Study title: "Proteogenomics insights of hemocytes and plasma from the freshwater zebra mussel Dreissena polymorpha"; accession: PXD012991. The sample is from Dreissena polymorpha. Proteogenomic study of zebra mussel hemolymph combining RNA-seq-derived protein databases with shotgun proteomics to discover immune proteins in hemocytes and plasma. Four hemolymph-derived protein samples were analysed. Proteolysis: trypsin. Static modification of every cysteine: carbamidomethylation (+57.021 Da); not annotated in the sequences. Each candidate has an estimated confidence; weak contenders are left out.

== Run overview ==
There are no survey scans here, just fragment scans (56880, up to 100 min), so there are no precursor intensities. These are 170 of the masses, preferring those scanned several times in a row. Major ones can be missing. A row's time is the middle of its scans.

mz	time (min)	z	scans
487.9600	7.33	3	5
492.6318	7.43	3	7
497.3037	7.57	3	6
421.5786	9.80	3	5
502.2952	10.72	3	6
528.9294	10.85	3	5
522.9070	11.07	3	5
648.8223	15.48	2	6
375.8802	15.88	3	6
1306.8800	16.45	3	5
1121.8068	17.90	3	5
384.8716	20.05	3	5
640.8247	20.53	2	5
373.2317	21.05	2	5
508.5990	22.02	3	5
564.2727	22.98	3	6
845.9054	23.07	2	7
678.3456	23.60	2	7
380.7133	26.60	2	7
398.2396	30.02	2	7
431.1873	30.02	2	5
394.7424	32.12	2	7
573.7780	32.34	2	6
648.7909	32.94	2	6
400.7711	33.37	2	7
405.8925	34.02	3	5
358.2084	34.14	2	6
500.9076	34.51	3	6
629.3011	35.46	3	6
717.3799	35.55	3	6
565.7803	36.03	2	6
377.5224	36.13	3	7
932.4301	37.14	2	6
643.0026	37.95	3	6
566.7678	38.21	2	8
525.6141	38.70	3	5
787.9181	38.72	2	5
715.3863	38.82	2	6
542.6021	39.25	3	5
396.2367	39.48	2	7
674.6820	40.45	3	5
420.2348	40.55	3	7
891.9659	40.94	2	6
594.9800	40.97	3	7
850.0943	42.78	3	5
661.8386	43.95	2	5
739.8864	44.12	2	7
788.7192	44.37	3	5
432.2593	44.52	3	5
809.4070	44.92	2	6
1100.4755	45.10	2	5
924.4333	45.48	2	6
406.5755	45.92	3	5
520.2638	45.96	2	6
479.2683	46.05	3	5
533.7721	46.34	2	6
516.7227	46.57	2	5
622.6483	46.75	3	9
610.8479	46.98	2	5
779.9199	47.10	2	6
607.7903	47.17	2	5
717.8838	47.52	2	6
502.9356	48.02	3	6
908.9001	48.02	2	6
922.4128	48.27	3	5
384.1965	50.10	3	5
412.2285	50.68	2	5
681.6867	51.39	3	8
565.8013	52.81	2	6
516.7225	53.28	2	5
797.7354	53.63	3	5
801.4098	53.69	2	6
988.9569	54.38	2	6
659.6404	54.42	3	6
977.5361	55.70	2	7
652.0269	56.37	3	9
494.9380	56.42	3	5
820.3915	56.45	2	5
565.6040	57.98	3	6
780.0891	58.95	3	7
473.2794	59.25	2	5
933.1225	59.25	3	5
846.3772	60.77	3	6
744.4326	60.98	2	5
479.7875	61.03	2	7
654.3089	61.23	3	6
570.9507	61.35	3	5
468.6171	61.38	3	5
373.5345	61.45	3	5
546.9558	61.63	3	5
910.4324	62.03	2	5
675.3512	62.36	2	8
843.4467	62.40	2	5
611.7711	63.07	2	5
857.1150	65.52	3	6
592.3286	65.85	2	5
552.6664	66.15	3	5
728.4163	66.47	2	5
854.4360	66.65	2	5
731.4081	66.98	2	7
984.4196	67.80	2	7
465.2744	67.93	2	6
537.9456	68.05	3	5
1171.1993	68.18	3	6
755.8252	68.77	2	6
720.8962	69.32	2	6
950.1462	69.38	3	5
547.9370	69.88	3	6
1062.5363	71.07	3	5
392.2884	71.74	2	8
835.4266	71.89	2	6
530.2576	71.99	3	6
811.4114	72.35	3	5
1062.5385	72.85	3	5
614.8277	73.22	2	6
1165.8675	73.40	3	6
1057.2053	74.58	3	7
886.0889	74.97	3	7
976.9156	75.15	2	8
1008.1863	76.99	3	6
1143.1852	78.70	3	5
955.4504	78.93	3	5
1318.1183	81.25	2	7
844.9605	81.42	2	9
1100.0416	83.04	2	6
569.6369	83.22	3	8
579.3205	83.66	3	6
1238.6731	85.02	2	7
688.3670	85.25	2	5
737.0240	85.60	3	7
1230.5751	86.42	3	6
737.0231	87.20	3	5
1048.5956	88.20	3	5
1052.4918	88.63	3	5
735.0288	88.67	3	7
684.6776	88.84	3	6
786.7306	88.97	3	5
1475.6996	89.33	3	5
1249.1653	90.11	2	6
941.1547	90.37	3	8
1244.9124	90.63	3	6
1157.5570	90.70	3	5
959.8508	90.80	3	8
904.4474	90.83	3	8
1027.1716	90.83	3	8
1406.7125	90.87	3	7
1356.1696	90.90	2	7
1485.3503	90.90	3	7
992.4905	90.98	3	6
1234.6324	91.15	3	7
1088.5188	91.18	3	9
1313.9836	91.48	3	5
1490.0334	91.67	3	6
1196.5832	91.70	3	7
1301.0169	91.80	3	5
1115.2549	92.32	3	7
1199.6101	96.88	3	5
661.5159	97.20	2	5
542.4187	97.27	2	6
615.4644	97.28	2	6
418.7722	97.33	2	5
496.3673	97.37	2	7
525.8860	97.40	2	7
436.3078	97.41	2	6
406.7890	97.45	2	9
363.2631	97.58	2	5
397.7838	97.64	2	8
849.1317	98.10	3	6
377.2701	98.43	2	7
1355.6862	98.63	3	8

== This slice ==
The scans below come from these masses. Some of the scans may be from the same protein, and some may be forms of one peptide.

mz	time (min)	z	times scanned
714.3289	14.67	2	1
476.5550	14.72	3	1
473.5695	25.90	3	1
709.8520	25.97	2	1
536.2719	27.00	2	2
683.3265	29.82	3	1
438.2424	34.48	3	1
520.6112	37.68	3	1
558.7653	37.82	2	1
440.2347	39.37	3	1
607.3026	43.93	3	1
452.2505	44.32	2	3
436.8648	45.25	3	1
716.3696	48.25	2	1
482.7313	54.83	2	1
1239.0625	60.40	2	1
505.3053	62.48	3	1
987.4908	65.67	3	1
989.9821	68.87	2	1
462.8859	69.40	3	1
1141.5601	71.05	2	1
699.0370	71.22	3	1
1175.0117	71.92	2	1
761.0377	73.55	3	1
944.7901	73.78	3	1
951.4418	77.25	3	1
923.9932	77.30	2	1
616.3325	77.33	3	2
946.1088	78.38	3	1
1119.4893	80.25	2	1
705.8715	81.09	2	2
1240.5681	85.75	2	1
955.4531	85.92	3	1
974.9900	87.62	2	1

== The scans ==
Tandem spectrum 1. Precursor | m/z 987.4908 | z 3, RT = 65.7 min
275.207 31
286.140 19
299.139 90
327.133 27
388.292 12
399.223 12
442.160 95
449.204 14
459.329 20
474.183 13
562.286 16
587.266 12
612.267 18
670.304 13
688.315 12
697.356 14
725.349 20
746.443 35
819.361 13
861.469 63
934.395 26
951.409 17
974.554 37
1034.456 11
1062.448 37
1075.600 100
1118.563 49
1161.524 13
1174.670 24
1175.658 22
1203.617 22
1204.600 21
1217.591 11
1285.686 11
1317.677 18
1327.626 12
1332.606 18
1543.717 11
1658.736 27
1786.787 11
Peak annotations: 275.207 y2, 388.292 y3, 459.329 y4, 746.443 y7, 861.469 y8, 974.554 y9, 1075.600 y10, 1174.670 y11, 1118.563 y20++, 1203.617 y22++, 1317.677 y24++, 327.133 b2, 442.160 b3, 612.267 b5, 725.349 b6, 1327.626 b11, 1543.717 b13, 1658.736 b14, 1786.787 b15, 1285.686 y12-NH3, 562.286 b9-H2O++, 299.139 a2, 697.356 a6, 286.140 internal-DLG, 399.223 internal-DLGL, 449.204 internal-YDLG
Suggested sequence: YYDLGLPYRDATDDQVTIDSAEAIKK, 0.99
Source protein: Isocitrate dehydrogenase [NADP] (DPMN_020982, A0A9D4NM55)

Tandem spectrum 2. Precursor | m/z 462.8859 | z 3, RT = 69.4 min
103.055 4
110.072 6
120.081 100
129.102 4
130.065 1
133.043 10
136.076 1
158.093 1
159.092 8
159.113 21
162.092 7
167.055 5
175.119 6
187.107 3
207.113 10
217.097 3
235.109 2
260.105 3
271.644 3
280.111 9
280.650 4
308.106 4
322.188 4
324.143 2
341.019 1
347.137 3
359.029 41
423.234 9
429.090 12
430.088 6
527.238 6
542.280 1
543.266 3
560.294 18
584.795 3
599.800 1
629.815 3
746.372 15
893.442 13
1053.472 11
Peak annotations: 175.119 y1, 322.188 y2, 423.234 y3, 560.294 y4, 280.650 y4++, 746.372 y5, 893.442 y6, 1053.472 y7, 527.238 y7++, 235.109 b2, 158.093 y1-NH3, 542.280 y4-H2O, 543.266 y4-NH3, 271.644 y4-H2O++, 217.097 b2-H2O, 207.113 a2, 159.113 internal-SV-CO, 187.107 internal-SV, 260.105 internal-VC, 280.111 internal-CF-CO, 308.106 internal-CF, 324.143 internal-WH, 347.137 internal-SVC, 110.072 H immonium, 120.081 F immonium, 133.043 C(cam) immonium, 159.092 W immonium
Suggested sequence: FSVCFWHTFR, 0.99
Source protein: Xylose isomerase (DPMN_174954, A0A9D4E4B6)

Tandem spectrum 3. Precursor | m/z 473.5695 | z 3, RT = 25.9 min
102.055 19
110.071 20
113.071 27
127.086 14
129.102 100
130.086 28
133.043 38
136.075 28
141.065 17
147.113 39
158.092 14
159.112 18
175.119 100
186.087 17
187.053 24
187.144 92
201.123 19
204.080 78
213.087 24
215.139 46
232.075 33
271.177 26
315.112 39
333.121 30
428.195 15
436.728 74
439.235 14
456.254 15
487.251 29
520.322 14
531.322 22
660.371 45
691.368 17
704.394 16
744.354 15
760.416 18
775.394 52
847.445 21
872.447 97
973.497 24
Peak annotations: 147.113 y1, 531.322 y4, 660.371 y5, 775.394 y6, 872.447 y7, 436.728 y7++, 973.497 y8, 487.251 y8++, 232.075 b2, 333.121 b3, 129.102 y1-H2O, 130.086 y1-NH3, 315.112 b3-H2O, 428.195 b4-H2O, 133.043 a1, 204.080 a2, 187.144 internal-TI-CO, 213.087 internal-PD, 215.139 internal-TI, 102.055 E immonium
Suggested sequence: CATITPDEERVK, 0.99
Source protein: Isocitrate dehydrogenase [NADP] (DPMN_020982, A0A9D4NM55)

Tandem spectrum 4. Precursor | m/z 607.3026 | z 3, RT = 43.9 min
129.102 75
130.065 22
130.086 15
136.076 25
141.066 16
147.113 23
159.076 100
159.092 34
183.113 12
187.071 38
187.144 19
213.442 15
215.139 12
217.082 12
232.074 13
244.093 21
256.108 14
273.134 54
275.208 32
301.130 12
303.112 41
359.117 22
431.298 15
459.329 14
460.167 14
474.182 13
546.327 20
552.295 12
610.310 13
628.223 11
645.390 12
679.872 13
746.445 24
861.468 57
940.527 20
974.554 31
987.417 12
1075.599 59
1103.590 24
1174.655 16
Compared with scan 1, the neutral mass is about 1140.56 Da lighter. The peaks in common include scan 1's y2, y4, y7, y8, y9 and y10.
Peak annotations: 147.113 y1, 275.208 y2, 459.329 y4, 746.445 y7, 861.468 y8, 974.554 y9, 1075.599 y10, 187.071 b2, 129.102 y1-H2O, 130.086 y1-NH3, 628.223 b6-H2O, 159.076 a2, 187.144 internal-TI-CO, 215.139 internal-TI, 217.082 internal-TD, 244.093 internal-DQ, 359.117 internal-DDQ, 460.167 internal-TDDQ
Suggested sequence: DATDDQVTIDSAEAIKK, 0.99
Source protein: Isocitrate dehydrogenase [NADP] (DPMN_020982, A0A9D4NM55)
Apparently also in the isolation window: NWCAALYGTHVDGVKK (3+), giving 301.130 b2, 431.298 y4, 546.327 y5, 645.390 y6, 940.527 y9, 1103.590 y10

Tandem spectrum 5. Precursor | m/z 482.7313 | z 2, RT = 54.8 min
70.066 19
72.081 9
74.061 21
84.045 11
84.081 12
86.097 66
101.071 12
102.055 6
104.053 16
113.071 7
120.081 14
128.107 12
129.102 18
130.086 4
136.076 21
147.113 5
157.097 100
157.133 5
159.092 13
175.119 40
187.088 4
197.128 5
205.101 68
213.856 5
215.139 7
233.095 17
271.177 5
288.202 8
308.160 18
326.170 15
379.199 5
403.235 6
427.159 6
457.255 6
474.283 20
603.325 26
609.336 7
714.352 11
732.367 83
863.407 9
Peak annotations: 175.119 y1, 288.202 y2, 474.283 y3, 603.325 y4, 732.367 y5, 863.407 y6, 233.095 b2, 271.177 y2-NH3, 457.255 y3-NH3, 714.352 y5-H2O, 74.061 a1, 205.101 a2, 84.045 E-H2O immonium, 86.097 L/I immonium, 102.055 E immonium, 104.053 M immonium, 159.092 W immonium
Suggested sequence: TMEEWLR, 0.99
Source protein: Xylose isomerase (DPMN_174954, A0A9D4E4B6)

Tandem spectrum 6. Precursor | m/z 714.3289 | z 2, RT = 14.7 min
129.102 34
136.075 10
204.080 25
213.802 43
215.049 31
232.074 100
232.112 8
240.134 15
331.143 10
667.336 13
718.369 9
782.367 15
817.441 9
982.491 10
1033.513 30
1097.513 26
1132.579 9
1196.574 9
Peak annotations: 667.336 y6, 782.367 y7, 982.491 y9, 1097.513 y10, 1196.574 y11, 232.074 b2, 331.143 b3, 129.102 y1-H2O, 718.369 y7-CH4SO, 817.441 y8-CH4SO, 1033.513 y10-CH4SO, 1132.579 y11-CH4SO, 204.080 a2
Suggested sequence: ACVDTVDSGKM(ox)TK, 0.90
Source protein: Isocitrate dehydrogenase [NADP] (DPMN_020982, A0A9D4NM55)

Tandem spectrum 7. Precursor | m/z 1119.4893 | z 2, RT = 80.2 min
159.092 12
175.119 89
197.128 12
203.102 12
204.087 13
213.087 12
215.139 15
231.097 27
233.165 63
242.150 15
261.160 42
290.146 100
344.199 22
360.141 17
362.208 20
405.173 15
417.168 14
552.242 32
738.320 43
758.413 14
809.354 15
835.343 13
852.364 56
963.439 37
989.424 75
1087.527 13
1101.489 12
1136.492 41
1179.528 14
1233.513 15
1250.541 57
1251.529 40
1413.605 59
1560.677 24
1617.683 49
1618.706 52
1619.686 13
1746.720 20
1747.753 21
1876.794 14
Peak annotations: 175.119 y1, 290.146 y2, 405.173 y3, 552.242 y4, 738.320 y5, 852.364 y6, 989.424 y7, 1136.492 y8, 1250.541 y9, 1413.605 y10, 1560.677 y11, 1617.683 y12, 809.354 y12++, 1746.720 y13, 261.160 b2, 362.208 b3, 1101.489 b9, 835.343 y6-NH3, 1233.513 y9-NH3, 344.199 b3-H2O, 233.165 a2, 197.128 internal-LT-H2O, 203.102 internal-TE-CO, 213.087 internal-TE-H2O, 215.139 internal-LT, 231.097 internal-TE, 360.141 internal-TEE, 159.092 W immonium
Suggested sequence: FLTEEGFYNFHNWFDDR selected as M+1, 0.99
Source protein: Dolichyl-diphosphooligosaccharide--protein glycosyltransferase subunit STT3A (DPMN_022692, A0A9D4NMX3)

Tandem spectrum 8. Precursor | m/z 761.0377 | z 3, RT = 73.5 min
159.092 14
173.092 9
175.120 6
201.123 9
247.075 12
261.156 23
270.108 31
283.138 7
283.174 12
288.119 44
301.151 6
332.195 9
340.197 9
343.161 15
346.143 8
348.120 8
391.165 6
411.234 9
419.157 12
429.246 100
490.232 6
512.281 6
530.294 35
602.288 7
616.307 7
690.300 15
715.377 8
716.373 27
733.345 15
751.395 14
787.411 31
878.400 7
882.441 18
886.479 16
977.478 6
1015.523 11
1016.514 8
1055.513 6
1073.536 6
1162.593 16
Peak annotations: 261.156 y3, 332.195 y4, 429.246 y5, 530.294 y6, 716.373 y7, 787.411 y8, 886.479 y9, 1015.523 y10, 1162.593 y11, 751.395 y15++, 882.441 y17++, 173.092 b2, 288.119 b3, 419.157 b4, 512.281 y6-H2O, 270.108 b3-H2O, 391.165 a4, 247.075 internal-DM, 283.138 internal-PAGG, 283.174 internal-PGK, 340.197 internal-GPGK, 346.143 internal-DMV, 348.120 internal-TDM, 159.092 W immonium
Suggested sequence: ATDMVFDGPGKFEVAWTPAGGK, 0.99
Source protein: Isocitrate dehydrogenase [NADP] (DPMN_020982, A0A9D4NM55)

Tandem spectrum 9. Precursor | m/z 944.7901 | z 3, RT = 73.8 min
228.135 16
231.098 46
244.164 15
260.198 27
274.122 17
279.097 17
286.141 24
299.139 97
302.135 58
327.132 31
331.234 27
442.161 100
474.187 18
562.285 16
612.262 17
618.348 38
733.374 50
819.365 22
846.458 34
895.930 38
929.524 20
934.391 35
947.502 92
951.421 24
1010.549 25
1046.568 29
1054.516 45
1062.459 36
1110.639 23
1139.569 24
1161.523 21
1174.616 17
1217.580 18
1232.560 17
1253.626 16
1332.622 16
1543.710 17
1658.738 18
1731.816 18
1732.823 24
Against scan 1, this peptide measures about 128.10 Da lighter. Shared peaks include that scan's b2, b3, b5, b13 and b14. Shifted by that mass: that scan's y3 to 260.198 (y2 here), y4 to 331.234 (y3 here), y7 to 618.348 (y6 here), y8 to 733.374 (y7 here), y9 to 846.458 (y8 here).
Peak annotations: 260.198 y2, 331.234 y3, 618.348 y6, 733.374 y7, 846.458 y8, 947.502 y9, 1046.568 y10, 1174.616 y11, 1054.516 y19++, 1139.569 y21++, 1253.626 y23++, 327.132 b2, 442.161 b3, 612.262 b5, 1543.710 b13, 1658.738 b14, 562.285 b9-H2O++, 299.139 a2, 228.135 internal-QV, 279.097 internal-YD, 286.141 internal-DLG
Suggested sequence: YYDLGLPYRDATDDQVTIDSAEAIK, 0.99
Source protein: Isocitrate dehydrogenase [NADP] (DPMN_020982, A0A9D4NM55)

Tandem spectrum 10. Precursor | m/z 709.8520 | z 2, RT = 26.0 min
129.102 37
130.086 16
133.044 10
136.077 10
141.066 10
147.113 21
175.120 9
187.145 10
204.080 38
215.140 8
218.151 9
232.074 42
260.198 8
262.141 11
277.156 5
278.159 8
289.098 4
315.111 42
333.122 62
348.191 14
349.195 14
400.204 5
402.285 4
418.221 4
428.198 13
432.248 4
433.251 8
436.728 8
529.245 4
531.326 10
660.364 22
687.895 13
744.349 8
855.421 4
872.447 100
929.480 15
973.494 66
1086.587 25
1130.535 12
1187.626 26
Same neutral mass as scan 3, in a different charge state and at about the same time. Recurring here: scan 3's b2, b3, y1, y4, y5, y7, y7++ and y8.
Peak annotations: 147.113 y1, 402.285 y3, 531.326 y4, 660.364 y5, 872.447 y7, 436.728 y7++, 973.494 y8, 1086.587 y9, 1187.626 y10, 232.074 b2, 333.122 b3, 129.102 y1-H2O, 130.086 y1-NH3, 855.421 y7-NH3, 315.111 b3-H2O, 428.198 b4-H2O, 529.245 b5-H2O, 133.044 a1, 204.080 a2, 187.145 internal-TI-CO, 215.140 internal-TI
Suggested sequence: CATITPDEERVK, 0.99
Source protein: Isocitrate dehydrogenase [NADP] (DPMN_020982, A0A9D4NM55)

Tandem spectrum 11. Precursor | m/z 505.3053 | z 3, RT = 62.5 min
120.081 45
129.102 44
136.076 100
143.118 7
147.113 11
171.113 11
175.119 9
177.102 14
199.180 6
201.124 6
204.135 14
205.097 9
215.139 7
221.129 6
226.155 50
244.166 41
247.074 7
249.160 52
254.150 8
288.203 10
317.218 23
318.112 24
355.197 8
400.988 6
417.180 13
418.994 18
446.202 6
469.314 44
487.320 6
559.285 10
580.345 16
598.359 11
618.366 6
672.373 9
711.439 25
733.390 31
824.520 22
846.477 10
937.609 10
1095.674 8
Peak annotations: 147.113 y1, 244.166 y2, 469.314 y4, 598.359 y5, 711.439 y6, 824.520 y7, 937.609 y8, 1095.674 y10, 171.113 b2, 129.102 y1-H2O, 226.155 y2-H2O, 580.345 y5-H2O, 559.285 b6-H2O, 672.373 b7-H2O, 143.118 a2, 355.197 internal-EPK, 120.081 F immonium
Suggested sequence: IGFTGTLLIEPKPK, 0.99
Source protein: Xylose isomerase (DPMN_174954, A0A9D4E4B6)

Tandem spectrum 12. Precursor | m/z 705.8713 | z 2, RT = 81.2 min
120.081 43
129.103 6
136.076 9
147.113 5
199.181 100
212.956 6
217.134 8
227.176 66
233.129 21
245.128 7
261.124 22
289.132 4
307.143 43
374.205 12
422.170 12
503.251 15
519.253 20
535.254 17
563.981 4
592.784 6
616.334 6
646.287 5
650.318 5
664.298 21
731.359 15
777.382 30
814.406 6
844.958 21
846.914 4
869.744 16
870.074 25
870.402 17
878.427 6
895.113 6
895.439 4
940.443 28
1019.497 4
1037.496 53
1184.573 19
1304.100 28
Peak annotations: 147.113 y1, 307.143 y2, 422.170 y3, 535.254 y4, 664.298 y5, 777.382 y6, 940.443 y7, 1037.496 y8, 519.253 y8++, 1184.573 y9, 592.784 y9++, 227.176 b2, 129.103 y1-H2O, 289.132 y2-H2O, 646.287 y5-H2O, 199.181 a2, 217.134 internal-FP-CO, 233.129 internal-PY-CO, 245.128 internal-FP, 261.124 internal-PY, 374.205 internal-PYL, 503.251 internal-PYLE, 616.334 internal-PYLEL, 731.359 internal-PYLELD, 120.081 F immonium, 136.076 Y immonium
Suggested sequence: LIFPYLELDCK, 0.99
Source protein: Isocitrate dehydrogenase [NADP] (DPMN_020982, A0A9D4NM55)

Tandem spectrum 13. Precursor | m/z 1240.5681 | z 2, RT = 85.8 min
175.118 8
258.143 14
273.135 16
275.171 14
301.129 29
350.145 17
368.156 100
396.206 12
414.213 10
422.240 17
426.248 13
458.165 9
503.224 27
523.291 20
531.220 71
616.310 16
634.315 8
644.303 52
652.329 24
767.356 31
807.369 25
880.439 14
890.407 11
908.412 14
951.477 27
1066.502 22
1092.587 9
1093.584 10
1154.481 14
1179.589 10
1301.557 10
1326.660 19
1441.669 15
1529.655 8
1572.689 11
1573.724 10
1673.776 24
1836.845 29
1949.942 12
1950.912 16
Peak annotations: 275.171 y2, 422.240 y3, 523.291 y4, 652.329 y5, 767.356 y6, 880.439 y7, 951.477 y8, 1066.502 y9, 1179.589 y10, 1326.660 y11, 1441.669 y12, 1673.776 y14, 1836.845 y15, 368.156 b3, 531.220 b4, 644.303 b5, 807.369 b6, 908.412 b7, 1154.481 b9, 1301.557 b10, 1529.655 b12, 258.143 y2-NH3, 634.315 y5-H2O, 350.145 b3-H2O, 890.407 b7-H2O, 503.224 a4, 616.310 a5, 273.135 internal-HY-CO, 301.129 internal-HY, 414.213 internal-HYL
Suggested sequence: TEHYLYTMDFLDAIDETFQK, 0.99
Source protein: Isocitrate dehydrogenase [NADP] (DPMN_020982, A0A9D4NM55)

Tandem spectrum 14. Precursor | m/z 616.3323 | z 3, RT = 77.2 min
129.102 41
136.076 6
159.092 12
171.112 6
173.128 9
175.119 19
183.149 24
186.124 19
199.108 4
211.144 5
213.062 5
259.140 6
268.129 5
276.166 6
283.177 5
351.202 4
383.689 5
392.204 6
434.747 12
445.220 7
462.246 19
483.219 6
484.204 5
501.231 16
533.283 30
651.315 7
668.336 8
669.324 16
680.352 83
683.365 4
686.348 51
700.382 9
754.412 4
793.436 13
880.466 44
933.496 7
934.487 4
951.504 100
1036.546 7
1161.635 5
Peak annotations: 175.119 y1, 276.166 y2, 462.246 y3, 533.283 y4, 680.352 y5, 793.436 y6, 880.466 y7, 951.504 y8, 1161.635 y10, 186.124 b2, 283.177 b3, 686.348 b7, 392.204 b8++, 259.140 y2-NH3, 445.220 y3-NH3, 933.496 y8-H2O, 934.487 y8-NH3, 668.336 b7-H2O, 669.324 b7-NH3, 383.689 b8-NH3++, 1036.546 b11-H2O, 171.112 internal-PT-CO, 183.149 internal-PI-CO, 199.108 internal-PT, 211.144 internal-PI, 501.231 internal-PTSTN, 159.092 W immonium
Suggested sequence: GKPTSTNPIASIFAWTR, 0.99
Source protein: Isocitrate dehydrogenase [NADP] (DPMN_020982, A0A9D4NM55)

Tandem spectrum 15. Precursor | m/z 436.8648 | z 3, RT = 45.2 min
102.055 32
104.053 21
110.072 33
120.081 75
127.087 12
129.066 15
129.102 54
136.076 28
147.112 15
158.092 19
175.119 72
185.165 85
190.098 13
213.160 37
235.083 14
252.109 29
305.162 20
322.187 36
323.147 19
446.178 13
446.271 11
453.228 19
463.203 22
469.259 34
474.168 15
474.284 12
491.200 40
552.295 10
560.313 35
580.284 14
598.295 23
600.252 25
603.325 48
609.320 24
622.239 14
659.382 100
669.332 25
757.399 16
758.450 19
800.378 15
Peak annotations: 175.119 y1, 322.187 y2, 469.259 y3, 598.295 y4, 669.332 y5, 800.378 y6, 158.092 y1-NH3, 305.162 y2-NH3, 580.284 y4-H2O, 491.200 b4-H2O, 622.239 b5-H2O, 102.055 a1, 252.109 internal-NH, 104.053 M immonium, 110.072 H immonium, 120.081 F immonium
Suggested sequence: EQNHMAEFFR, 0.99
Source protein: Xylose isomerase (DPMN_174954, A0A9D4E4B6)

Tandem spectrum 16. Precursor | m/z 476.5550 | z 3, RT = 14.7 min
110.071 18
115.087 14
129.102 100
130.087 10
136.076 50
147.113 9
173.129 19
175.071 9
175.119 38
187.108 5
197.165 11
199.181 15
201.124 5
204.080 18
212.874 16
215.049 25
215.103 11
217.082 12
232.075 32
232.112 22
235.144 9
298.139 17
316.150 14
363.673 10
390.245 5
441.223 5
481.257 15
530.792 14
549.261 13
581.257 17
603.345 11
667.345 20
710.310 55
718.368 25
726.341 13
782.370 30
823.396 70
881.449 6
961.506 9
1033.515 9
The same neutral mass as scan 6, in a different charge state and at about the same time. Recurring here: scan 6's b2, y6 and y7.
Peak annotations: 147.113 y1, 667.345 y6, 782.370 y7, 881.449 y8, 441.223 y8++, 549.261 y10++, 232.075 b2, 129.102 y1-H2O, 130.087 y1-NH3, 603.345 y6-CH4SO, 718.368 y7-CH4SO, 1033.515 y10-CH4SO, 204.080 a2
Suggested sequence: ACVDTVDSGKM(ox)TK, 0.99
Source protein: Isocitrate dehydrogenase [NADP] (DPMN_020982, A0A9D4NM55)

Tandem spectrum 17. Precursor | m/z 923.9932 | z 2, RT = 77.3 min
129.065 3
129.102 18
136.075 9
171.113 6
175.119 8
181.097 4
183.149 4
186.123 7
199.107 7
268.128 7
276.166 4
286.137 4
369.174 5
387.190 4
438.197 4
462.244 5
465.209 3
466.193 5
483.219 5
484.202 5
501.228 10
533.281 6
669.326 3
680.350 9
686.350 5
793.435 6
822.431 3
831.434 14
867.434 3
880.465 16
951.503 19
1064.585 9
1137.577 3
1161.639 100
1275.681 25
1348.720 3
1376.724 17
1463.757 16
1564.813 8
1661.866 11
The same neutral mass as scan 14, at another charge and at about the same time. Shared peaks include that scan's y2, y3, y4, y5, y6, y7, y8 and y10.
Peak annotations: 175.119 y1, 276.166 y2, 462.244 y3, 533.281 y4, 680.350 y5, 793.435 y6, 880.465 y7, 951.503 y8, 1064.585 y9, 1161.639 y10, 1275.681 y11, 1376.724 y12, 1463.757 y13, 1564.813 y14, 1661.866 y15, 831.434 y15++, 186.123 b2, 686.350 b7, 822.431 y15-H2O++, 171.113 internal-PT-CO, 181.097 internal-PT-H2O, 199.107 internal-PT, 268.128 internal-PTS-H2O, 286.137 internal-PTS, 501.228 internal-PTSTN
Suggested sequence: GKPTSTNPIASIFAWTR, 0.99
Source protein: Isocitrate dehydrogenase [NADP] (DPMN_020982, A0A9D4NM55)

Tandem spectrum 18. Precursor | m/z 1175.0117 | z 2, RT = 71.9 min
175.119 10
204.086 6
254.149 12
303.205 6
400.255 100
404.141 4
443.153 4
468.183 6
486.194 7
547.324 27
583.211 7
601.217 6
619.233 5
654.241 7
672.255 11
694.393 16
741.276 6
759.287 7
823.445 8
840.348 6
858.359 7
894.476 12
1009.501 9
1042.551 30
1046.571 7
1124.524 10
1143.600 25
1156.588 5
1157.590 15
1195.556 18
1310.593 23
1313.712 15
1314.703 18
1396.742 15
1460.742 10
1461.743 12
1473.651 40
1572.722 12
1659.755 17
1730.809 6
Peak annotations: 303.205 y3, 400.255 y4, 547.324 y5, 694.393 y6, 894.476 y8, 1009.501 y9, 1124.524 y10, 1195.556 y11, 1310.593 y12, 1473.651 y13, 1572.722 y14, 1659.755 y15, 1730.809 y16, 619.233 b8, 486.194 b7-H2O, 601.217 b8-H2O, 672.255 b9-H2O, 759.287 b10-H2O, 858.359 b11-H2O, 254.149 internal-PGV
Suggested sequence: GTGSGGSDASVYDADDAEFFPGVK, 0.99
Source protein: Xylose isomerase (DPMN_174954, A0A9D4E4B6)
Apparently also in the isolation window: LTVEAM(ox)NIM(ox)GITPEEQSALLR (2+), giving 175.119 y1, 1042.551 y9, 1143.600 y10, 1313.712 y12, 1460.742 y13

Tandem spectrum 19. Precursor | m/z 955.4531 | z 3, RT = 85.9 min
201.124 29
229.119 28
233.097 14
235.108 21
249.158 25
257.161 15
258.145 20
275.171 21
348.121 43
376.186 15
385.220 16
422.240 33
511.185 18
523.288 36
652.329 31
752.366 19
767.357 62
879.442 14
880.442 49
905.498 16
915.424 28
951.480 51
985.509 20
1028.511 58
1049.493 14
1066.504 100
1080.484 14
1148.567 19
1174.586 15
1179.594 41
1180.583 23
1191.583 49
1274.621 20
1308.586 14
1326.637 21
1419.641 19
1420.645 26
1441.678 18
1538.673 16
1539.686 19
Relative to scan 13, the neutral mass is about 384.22 Da heavier. The peaks in common include scan 13's y5, y6, y7, y8, y9, y10, y11 and y12. Moved by the same mass: scan 13's b3 to 752.366 (b6 here), b4 to 915.424 (b7 here), b5 to 1028.511 (b8 here), b6 to 1191.583 (b9 here), b9 to 1538.673 (b12 here).
Peak annotations: 275.171 y2, 422.240 y3, 523.288 y4, 652.329 y5, 767.357 y6, 880.442 y7, 951.480 y8, 1066.504 y9, 1179.594 y10, 1326.637 y11, 1441.678 y12, 385.220 b3, 752.366 b6, 915.424 b7, 1028.511 b8, 1191.583 b9, 1538.673 b12, 1049.493 b17++, 257.161 y2-H2O, 258.145 y2-NH3, 1274.621 b10-H2O, 201.124 internal-LD-CO, 229.119 internal-LD, 233.097 internal-TM, 348.121 internal-TMD, 376.186 internal-DFL, 511.185 internal-YTMD, 1539.686 b12 M+1
Suggested sequence: NVK(carb)TEHYLYTMDFLDAIDETFQK, 0.90
Source protein: Isocitrate dehydrogenase [NADP] (DPMN_020982, A0A9D4NM55)

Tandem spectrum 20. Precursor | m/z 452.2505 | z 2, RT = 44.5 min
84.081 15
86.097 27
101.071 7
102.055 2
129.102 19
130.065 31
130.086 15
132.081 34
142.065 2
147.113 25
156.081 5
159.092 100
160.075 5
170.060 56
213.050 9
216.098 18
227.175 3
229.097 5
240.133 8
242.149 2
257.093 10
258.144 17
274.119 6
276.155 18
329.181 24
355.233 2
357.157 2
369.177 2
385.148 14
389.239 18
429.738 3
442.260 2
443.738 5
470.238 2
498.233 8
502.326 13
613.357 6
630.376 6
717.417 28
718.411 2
Peak annotations: 147.113 y1, 276.155 y2, 389.239 y3, 502.326 y4, 630.376 y5, 717.417 y6, 274.119 b2, 129.102 y1-H2O, 130.086 y1-NH3, 258.144 y2-H2O, 613.357 y5-NH3, 385.148 b3-NH3, 498.233 b4-NH3, 443.738 precursor-NH3++, 216.098 internal-SQ, 227.175 internal-LL, 242.149 internal-QL, 329.181 internal-SQL, 355.233 internal-QLL, 84.081 K-NH3 immonium, 86.097 L/I immonium, 101.071 Q immonium, 102.055 E immonium, 159.092 W immonium
Suggested sequence: WSQLLEK, 0.99
Source protein: Isocitrate dehydrogenase [NADP] (DPMN_020982, A0A9D4NM55)

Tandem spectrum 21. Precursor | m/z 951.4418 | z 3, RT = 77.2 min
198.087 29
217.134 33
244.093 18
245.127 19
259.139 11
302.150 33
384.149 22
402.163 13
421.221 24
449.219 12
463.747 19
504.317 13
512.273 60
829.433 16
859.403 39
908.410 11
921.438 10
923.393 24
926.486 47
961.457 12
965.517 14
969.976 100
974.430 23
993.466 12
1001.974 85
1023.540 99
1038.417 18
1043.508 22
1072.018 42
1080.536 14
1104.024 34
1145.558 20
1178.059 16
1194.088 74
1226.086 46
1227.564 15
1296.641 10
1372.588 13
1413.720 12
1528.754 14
Peak annotations: 923.393 y9, 1038.417 y10, 1001.974 y18++, 1104.024 y20++, 1226.086 y22++, 402.163 b5, 859.403 y9-CH4SO, 974.430 y10-CH4SO, 1372.588 y13-CH4SO, 969.976 y18-CH4SO++, 993.466 y18-NH3++, 1072.018 y20-CH4SO++, 1194.088 y22-CH4SO++, 198.087 b3-H2O, 384.149 b5-H2O, 244.093 internal-GAD, 302.150 internal-PFG, 449.219 internal-PFGF
Suggested sequence: GTGADPFGFPTLVRPWDDGSNSM(ox)ANAR, 0.60
Source protein: Xylose isomerase (DPMN_174954, A0A9D4E4B6), if the peptide is right

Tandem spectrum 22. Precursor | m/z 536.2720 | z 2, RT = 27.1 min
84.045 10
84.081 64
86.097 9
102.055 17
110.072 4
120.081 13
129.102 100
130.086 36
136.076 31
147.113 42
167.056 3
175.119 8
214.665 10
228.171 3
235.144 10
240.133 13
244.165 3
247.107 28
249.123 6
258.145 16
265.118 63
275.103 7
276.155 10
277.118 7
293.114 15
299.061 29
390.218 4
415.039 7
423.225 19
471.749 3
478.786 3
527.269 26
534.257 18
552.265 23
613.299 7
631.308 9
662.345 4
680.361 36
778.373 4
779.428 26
Peak annotations: 147.113 y1, 276.155 y2, 423.225 y3, 552.265 y4, 680.361 y5, 779.428 y6, 390.218 y6++, 471.749 y7++, 293.114 b2, 129.102 y1-H2O, 130.086 y1-NH3, 258.145 y2-H2O, 534.257 y4-H2O, 662.345 y5-H2O, 275.103 b2-H2O, 631.308 b5-H2O, 778.373 b6-H2O, 102.055 a1, 265.118 a2, 527.269 precursor-H2O++, 228.171 internal-VK, 249.123 internal-EF-CO, 277.118 internal-EF, 84.045 E-H2O immonium, 84.081 K-NH3 immonium, 120.081 F immonium, 136.076 Y immonium
Suggested sequence: EYVKEFEK, 0.99
Source protein: Isocitrate dehydrogenase [NADP] (DPMN_020982, A0A9D4NM55)

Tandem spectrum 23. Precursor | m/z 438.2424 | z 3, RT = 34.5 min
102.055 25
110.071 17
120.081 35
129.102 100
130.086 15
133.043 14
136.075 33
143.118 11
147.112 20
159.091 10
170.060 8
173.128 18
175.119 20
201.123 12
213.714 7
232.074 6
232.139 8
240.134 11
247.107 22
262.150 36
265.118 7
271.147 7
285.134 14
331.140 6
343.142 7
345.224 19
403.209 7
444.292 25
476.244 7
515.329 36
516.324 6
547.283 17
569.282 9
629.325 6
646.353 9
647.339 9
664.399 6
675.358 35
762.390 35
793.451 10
Compared with scan 22, the neutral mass is about 241.18 Da heavier. Shared peaks include scan 22's y1. Shifted by that mass: that scan's y3 to 664.399 (y5 here), y4 to 793.451 (y6 here).
Peak annotations: 147.112 y1, 664.399 y5, 793.451 y6, 129.102 y1-H2O, 130.086 y1-NH3, 102.055 a1, 265.118 a2, 120.081 F immonium, 136.075 Y immonium
Suggested sequence: EYVKEFEKLK, 0.90
Source protein: Isocitrate dehydrogenase [NADP] (DPMN_020982, A0A9D4NM55)
Apparently also in the isolation window: LSCAVIGR (2+), giving 175.119 y1, 201.123 b2, 232.139 y2, 345.224 y3, 444.292 y4, 515.329 y5, 675.358 y6, 762.390 y7

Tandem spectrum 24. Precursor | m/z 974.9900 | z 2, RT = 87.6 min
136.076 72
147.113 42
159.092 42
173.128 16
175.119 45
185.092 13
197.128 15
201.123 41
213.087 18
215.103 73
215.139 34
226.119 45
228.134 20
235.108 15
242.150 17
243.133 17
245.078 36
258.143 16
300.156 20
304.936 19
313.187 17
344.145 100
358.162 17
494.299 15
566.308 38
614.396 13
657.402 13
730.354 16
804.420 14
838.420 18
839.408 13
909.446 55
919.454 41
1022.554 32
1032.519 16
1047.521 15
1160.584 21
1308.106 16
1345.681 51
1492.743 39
Peak annotations: 147.113 y1, 494.299 y4, 804.420 y6, 919.454 y7, 1047.521 y8, 1160.584 y9, 1345.681 y11, 1492.743 y12, 215.103 b2, 344.145 b3, 173.128 internal-SI-CO, 201.123 internal-SI, 215.139 internal-EI-CO, 235.108 internal-FS, 242.150 internal-QI, 243.133 internal-EI, 245.078 internal-DE, 358.162 internal-DEI, 136.076 Y immonium
Suggested sequence: VDEIFGQIQDFYFSIK, 0.99
Source protein: H/ACA ribonucleoprotein complex subunit (DPMN_036703, A0A9D4MBB8)

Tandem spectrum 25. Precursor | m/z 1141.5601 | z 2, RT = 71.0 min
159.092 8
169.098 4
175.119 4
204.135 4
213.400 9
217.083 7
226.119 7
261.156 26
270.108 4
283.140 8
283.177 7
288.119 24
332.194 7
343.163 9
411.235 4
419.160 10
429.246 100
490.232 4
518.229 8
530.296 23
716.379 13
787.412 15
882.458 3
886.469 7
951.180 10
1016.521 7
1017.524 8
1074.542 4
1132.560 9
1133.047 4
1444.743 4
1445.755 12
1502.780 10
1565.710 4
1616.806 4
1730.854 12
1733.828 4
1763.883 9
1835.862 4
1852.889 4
Peak annotations: 204.135 y2, 261.156 y3, 332.194 y4, 429.246 y5, 530.296 y6, 716.379 y7, 787.412 y8, 886.469 y9, 1444.743 y14, 1616.806 y16, 1763.883 y17, 288.119 b3, 419.160 b4, 518.229 b5, 1565.710 b15, 1852.889 b17, 270.108 b3-H2O, 1733.828 b16-H2O, 1835.862 b17-NH3, 490.232 a5, 169.098 internal-PA, 217.083 internal-TD, 226.119 internal-PAG, 283.140 internal-PAGG, 283.177 internal-PGK, 159.092 W immonium, 1445.755 y14 M+1
Suggested sequence: ATDMVFDGPGKFEVAWTPAGGK selected as M+1, 0.99
Source protein: Isocitrate dehydrogenase [NADP] (DPMN_020982, A0A9D4NM55)

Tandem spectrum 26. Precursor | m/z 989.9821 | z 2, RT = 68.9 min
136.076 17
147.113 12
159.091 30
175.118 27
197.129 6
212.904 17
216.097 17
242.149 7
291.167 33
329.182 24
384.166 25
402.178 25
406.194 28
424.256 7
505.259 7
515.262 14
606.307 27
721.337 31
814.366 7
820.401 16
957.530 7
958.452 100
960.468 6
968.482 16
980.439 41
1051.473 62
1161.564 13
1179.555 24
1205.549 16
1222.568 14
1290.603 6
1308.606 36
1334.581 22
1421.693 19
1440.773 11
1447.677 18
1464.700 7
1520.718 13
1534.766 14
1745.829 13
Peak annotations: 147.113 y1, 291.167 y3, 406.194 y4, 505.259 y5, 606.307 y6, 721.337 y7, 820.401 y8, 980.439 y9, 1051.473 y10, 1222.568 y11, 1464.700 y13, 402.178 b3, 515.262 b4, 1205.549 y11-NH3, 1334.581 y12-NH3, 1447.677 y13-NH3, 384.166 b3-H2O, 216.097 internal-SQ, 242.149 internal-QL, 329.182 internal-SQL, 159.091 W immonium
Suggested sequence: WSQLLEK(carb)ACVDTVDSGK, 0.80
Source protein: Isocitrate dehydrogenase [NADP] (DPMN_020982, A0A9D4NM55), if the peptide is right

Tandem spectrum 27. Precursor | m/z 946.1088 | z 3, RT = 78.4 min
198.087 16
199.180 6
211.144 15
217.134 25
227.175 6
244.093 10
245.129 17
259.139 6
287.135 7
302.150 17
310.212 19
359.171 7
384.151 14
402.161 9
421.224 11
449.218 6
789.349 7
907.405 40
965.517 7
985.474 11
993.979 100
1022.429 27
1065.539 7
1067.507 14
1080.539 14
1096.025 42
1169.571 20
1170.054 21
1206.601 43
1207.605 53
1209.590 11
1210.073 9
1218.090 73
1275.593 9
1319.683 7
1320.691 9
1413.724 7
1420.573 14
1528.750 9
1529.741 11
Peak annotations: 907.405 y9, 1022.429 y10, 1420.573 y13, 1067.507 y19++, 1096.025 y20++, 1169.571 y21++, 1218.090 y22++, 1275.593 y23++, 287.135 b4, 402.161 b5, 993.979 b19++, 198.087 b3-H2O, 384.151 b5-H2O, 259.139 a4, 217.134 internal-PF-CO, 244.093 internal-GAD, 245.129 internal-PF, 302.150 internal-PFG, 449.218 internal-PFGF
Suggested sequence: GTGADPFGFPTLVRPWDDGSNSMANAR, 0.90
Source protein: Xylose isomerase (DPMN_174954, A0A9D4E4B6)

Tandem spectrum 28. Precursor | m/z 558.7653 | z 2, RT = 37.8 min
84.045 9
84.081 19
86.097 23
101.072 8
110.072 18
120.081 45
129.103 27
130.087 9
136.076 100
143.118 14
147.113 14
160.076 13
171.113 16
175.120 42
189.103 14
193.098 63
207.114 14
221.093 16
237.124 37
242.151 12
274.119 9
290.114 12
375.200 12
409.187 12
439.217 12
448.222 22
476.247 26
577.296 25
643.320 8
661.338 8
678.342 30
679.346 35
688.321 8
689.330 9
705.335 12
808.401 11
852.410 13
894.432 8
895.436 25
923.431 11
Peak annotations: 147.113 y1, 439.217 y3, 852.410 y7, 129.103 y1-H2O, 130.087 y1-NH3, 237.124 a2, 84.045 E-H2O immonium, 84.081 K-NH3 immonium, 86.097 L/I immonium, 136.076 Y immonium
Suggested sequence: TYGLENEYK, 0.90
Source protein: Xylose isomerase (DPMN_174954, A0A9D4E4B6)

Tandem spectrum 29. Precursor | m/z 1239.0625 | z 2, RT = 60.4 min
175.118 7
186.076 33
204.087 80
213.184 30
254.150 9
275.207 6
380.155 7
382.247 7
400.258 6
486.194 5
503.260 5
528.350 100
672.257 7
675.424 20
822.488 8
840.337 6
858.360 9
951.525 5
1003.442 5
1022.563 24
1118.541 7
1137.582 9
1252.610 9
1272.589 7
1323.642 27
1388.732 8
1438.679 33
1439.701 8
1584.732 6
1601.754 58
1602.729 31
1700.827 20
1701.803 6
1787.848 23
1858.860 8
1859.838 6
Compared with scan 18, this peptide measures about 128.10 Da heavier. Moved by the same mass: scan 18's y4 to 528.350 (y5 here), y5 to 675.424 (y6 here), y6 to 822.488 (y7 here), y8 to 1022.563 (y9 here), y9 to 1137.582 (y10 here).
Peak annotations: 275.207 y2, 528.350 y5, 675.424 y6, 822.488 y7, 951.525 y8, 1022.563 y9, 1137.582 y10, 1252.610 y11, 1323.642 y12, 1438.679 y13, 1601.754 y14, 1700.827 y15, 1787.848 y16, 1858.860 y17, 1584.732 y14-NH3, 486.194 b7-H2O, 672.257 b9-H2O, 858.360 b11-H2O, 254.150 internal-PGV
Suggested sequence: GTGSGGSDASVYDADDAEFFPGVKK, 0.99
Source protein: Xylose isomerase (DPMN_174954, A0A9D4E4B6)

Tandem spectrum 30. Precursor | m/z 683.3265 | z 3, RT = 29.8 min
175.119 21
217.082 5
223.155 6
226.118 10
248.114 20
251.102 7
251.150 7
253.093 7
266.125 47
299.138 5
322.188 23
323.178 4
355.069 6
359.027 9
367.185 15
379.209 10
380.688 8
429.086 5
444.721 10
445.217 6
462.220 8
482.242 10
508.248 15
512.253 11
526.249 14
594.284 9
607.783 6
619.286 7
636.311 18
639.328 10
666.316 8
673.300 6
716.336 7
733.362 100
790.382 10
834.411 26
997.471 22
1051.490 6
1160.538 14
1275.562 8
Peak annotations: 175.119 y1, 322.188 y2, 226.118 y3++, 508.248 y4, 636.311 y5, 733.362 y6, 367.185 y6++, 834.411 y7, 997.471 y8, 1160.538 y9, 1275.562 y10, 266.125 b3, 379.209 b4, 444.721 b8++, 1051.490 b9, 526.249 b9++, 607.783 b10++, 619.286 y5-NH3, 716.336 y6-NH3, 248.114 b3-H2O, 223.155 internal-HI-CO, 251.150 internal-HI, 253.093 internal-HD
Suggested sequence: GAHIKEHDYYTPQGEFR, 0.99
Source protein: Dolichyl-diphosphooligosaccharide--protein glycosyltransferase subunit STT3A (DPMN_022692, A0A9D4NMX3)

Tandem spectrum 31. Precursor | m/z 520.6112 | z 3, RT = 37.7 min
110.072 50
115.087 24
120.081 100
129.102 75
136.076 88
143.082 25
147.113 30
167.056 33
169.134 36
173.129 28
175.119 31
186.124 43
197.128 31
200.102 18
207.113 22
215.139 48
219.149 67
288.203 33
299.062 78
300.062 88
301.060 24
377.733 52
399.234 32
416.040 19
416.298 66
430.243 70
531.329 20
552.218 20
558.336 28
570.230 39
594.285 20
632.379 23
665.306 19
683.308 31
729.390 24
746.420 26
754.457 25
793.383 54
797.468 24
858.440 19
Peak annotations: 147.113 y1, 416.298 y3, 531.329 y4, 632.379 y5, 746.420 y6, 129.102 y1-H2O, 729.390 y6-NH3, 570.230 b5-H2O, 683.308 b6-H2O, 110.072 H immonium, 136.076 Y immonium
Suggested sequence: EGYHTLLNTDIRK, 0.90
Source protein: Xylose isomerase (DPMN_174954, A0A9D4E4B6)

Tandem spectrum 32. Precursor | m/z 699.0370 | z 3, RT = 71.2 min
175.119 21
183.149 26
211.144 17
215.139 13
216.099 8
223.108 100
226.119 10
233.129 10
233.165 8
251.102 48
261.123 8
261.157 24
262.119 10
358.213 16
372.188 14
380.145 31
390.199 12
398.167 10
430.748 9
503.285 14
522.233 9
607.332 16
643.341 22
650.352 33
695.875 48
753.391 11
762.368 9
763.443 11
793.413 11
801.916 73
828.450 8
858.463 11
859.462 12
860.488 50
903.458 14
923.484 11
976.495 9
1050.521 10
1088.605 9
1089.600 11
Peak annotations: 261.157 y2, 390.199 y3, 503.285 y4, 650.352 y5, 763.443 y6, 860.488 y7, 430.748 y7++, 643.341 b6, 903.458 b8, 1050.521 b9, 372.188 y3-H2O, 398.167 b4-H2O, 358.213 internal-PIF, 522.233 internal-PYFN
Suggested sequence: ATNEKVPYFNAPIFLENK, 0.99
Source protein: H/ACA ribonucleoprotein complex subunit (DPMN_036703, A0A9D4MBB8)

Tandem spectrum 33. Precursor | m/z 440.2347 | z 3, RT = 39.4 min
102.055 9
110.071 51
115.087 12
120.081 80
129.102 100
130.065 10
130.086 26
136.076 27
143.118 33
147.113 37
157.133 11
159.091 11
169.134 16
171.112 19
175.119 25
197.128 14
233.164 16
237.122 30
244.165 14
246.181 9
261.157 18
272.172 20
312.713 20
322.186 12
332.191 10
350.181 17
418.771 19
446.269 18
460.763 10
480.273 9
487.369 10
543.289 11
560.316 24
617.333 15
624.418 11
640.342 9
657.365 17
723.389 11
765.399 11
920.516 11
Peak annotations: 175.119 y1, 446.269 y4, 560.316 y5, 657.365 y6, 543.289 y5-NH3, 640.342 y6-NH3, 159.091 W immonium
Suggested sequence: KM(ox)WLSPNGTLR, 0.90
Source protein: Isocitrate dehydrogenase [NADP] (DPMN_020982, A0A9D4NM55)

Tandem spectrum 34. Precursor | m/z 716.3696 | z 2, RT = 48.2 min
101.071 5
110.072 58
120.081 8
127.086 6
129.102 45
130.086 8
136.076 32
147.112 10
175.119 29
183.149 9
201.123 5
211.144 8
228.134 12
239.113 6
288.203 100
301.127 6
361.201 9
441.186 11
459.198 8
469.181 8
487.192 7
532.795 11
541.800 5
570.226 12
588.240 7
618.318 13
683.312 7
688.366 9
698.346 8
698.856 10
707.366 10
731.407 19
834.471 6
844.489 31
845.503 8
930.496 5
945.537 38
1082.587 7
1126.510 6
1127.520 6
Peak annotations: 175.119 y1, 288.203 y2, 618.318 y5, 731.407 y6, 844.489 y7, 945.537 y8, 1082.587 y9, 541.800 y9++, 487.192 b4, 588.240 b5, 532.795 y9-H2O++, 469.181 b4-H2O, 570.226 b5-H2O, 683.312 b6-H2O, 1126.510 b10-H2O, 459.198 a4, 707.366 precursor-H2O++, 228.134 internal-LN, 239.113 internal-HT, 301.127 internal-YH, 110.072 H immonium, 136.076 Y immonium, 1127.520 b10-H2O M+1
Suggested sequence: EGYHTLLNTDIR, 0.90
Source protein: Xylose isomerase (DPMN_174954, A0A9D4E4B6)

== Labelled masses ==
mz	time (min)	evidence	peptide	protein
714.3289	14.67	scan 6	ACVDTVDSGKM(ox)TK	Isocitrate dehydrogenase [NADP] (A0A9D4NM55)
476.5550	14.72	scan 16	ACVDTVDSGKM(ox)TK	Isocitrate dehydrogenase [NADP] (A0A9D4NM55)
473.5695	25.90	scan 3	CATITPDEERVK	Isocitrate dehydrogenase [NADP] (A0A9D4NM55)
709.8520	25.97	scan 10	CATITPDEERVK	Isocitrate dehydrogenase [NADP] (A0A9D4NM55)
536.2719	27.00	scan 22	EYVKEFEK	Isocitrate dehydrogenase [NADP] (A0A9D4NM55)
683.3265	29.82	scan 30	GAHIKEHDYYTPQGEFR	Dolichyl-diphosphooligosaccharide--protein glycosyltransferase subunit STT3A (A0A9D4NMX3)
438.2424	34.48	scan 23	EYVKEFEKLK	Isocitrate dehydrogenase [NADP] (A0A9D4NM55)
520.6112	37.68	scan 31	EGYHTLLNTDIRK	Xylose isomerase (A0A9D4E4B6)
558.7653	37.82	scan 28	TYGLENEYK	Xylose isomerase (A0A9D4E4B6)
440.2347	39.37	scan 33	KM(ox)WLSPNGTLR	Isocitrate dehydrogenase [NADP] (A0A9D4NM55)
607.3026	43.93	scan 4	DATDDQVTIDSAEAIKK	Isocitrate dehydrogenase [NADP] (A0A9D4NM55)
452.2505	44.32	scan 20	WSQLLEK	Isocitrate dehydrogenase [NADP] (A0A9D4NM55)
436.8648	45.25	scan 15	EQNHMAEFFR	Xylose isomerase (A0A9D4E4B6)
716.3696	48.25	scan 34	EGYHTLLNTDIR	Xylose isomerase (A0A9D4E4B6)
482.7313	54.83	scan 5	TMEEWLR	Xylose isomerase (A0A9D4E4B6)
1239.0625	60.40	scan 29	GTGSGGSDASVYDADDAEFFPGVKK	Xylose isomerase (A0A9D4E4B6)
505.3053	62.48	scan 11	IGFTGTLLIEPKPK	Xylose isomerase (A0A9D4E4B6)
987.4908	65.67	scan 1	YYDLGLPYRDATDDQVTIDSAEAIKK	Isocitrate dehydrogenase [NADP] (A0A9D4NM55)
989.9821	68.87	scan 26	WSQLLEK(carb)ACVDTVDSGK (uncertain)	Isocitrate dehydrogenase [NADP] (A0A9D4NM55), if the peptide is right
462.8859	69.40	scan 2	FSVCFWHTFR	Xylose isomerase (A0A9D4E4B6)
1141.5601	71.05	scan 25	ATDMVFDGPGKFEVAWTPAGGK selected as M+1	Isocitrate dehydrogenase [NADP] (A0A9D4NM55)
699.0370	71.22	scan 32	ATNEKVPYFNAPIFLENK	H/ACA ribonucleoprotein complex subunit (A0A9D4MBB8)
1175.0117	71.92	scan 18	GTGSGGSDASVYDADDAEFFPGVK	Xylose isomerase (A0A9D4E4B6)
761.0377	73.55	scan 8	ATDMVFDGPGKFEVAWTPAGGK	Isocitrate dehydrogenase [NADP] (A0A9D4NM55)
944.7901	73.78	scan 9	YYDLGLPYRDATDDQVTIDSAEAIK	Isocitrate dehydrogenase [NADP] (A0A9D4NM55)
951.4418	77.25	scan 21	GTGADPFGFPTLVRPWDDGSNSM(ox)ANAR (uncertain)	Xylose isomerase (A0A9D4E4B6), if the peptide is right
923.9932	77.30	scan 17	GKPTSTNPIASIFAWTR	Isocitrate dehydrogenase [NADP] (A0A9D4NM55)
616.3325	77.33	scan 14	GKPTSTNPIASIFAWTR	Isocitrate dehydrogenase [NADP] (A0A9D4NM55)
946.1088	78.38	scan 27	GTGADPFGFPTLVRPWDDGSNSMANAR	Xylose isomerase (A0A9D4E4B6)
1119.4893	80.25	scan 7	FLTEEGFYNFHNWFDDR selected as M+1	Dolichyl-diphosphooligosaccharide--protein glycosyltransferase subunit STT3A (A0A9D4NMX3)
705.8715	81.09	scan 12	LIFPYLELDCK	Isocitrate dehydrogenase [NADP] (A0A9D4NM55)
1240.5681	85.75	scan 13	TEHYLYTMDFLDAIDETFQK	Isocitrate dehydrogenase [NADP] (A0A9D4NM55)
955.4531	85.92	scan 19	NVK(carb)TEHYLYTMDFLDAIDETFQK	Isocitrate dehydrogenase [NADP] (A0A9D4NM55)
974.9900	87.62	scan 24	VDEIFGQIQDFYFSIK	H/ACA ribonucleoprotein complex subunit (A0A9D4MBB8)

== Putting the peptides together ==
- Scans 1, 3, 4, 6, 8, 9, 10, 12, 13, 14, 16, 17, 19, 20, 22, 23, 25 and 33: 14 peptides of Isocitrate dehydrogenase [NADP] (DPMN_020982, A0A9D4NM55). These scans cover residues 68-104, 111-122, 128-138, 179-200, 271-280, 359-375, 392-411 and 422-444 of its 448 residues. Scan 26 may belong here too.
- Scans 2, 5, 11, 15, 18, 27, 28, 29, 31 and 34: 10 peptides of Xylose isomerase (DPMN_174954, A0A9D4E4B6). These scans cover residues 10-34, 62-105, 217-239, 248-261 and 281-289 of its 301 residues. Scan 21 may belong here too.
- Scans 7 and 30: 2 peptides of Dolichyl-diphosphooligosaccharide--protein glycosyltransferase subunit STT3A (DPMN_022692, A0A9D4NMX3). These scans cover residues 66-82 and 616-632 of its 818 residues.
- Scans 24 and 32: 2 peptides of H/ACA ribonucleoprotein complex subunit (DPMN_036703, A0A9D4MBB8). These scans cover residues 16-33 and 39-54 of its 162 residues.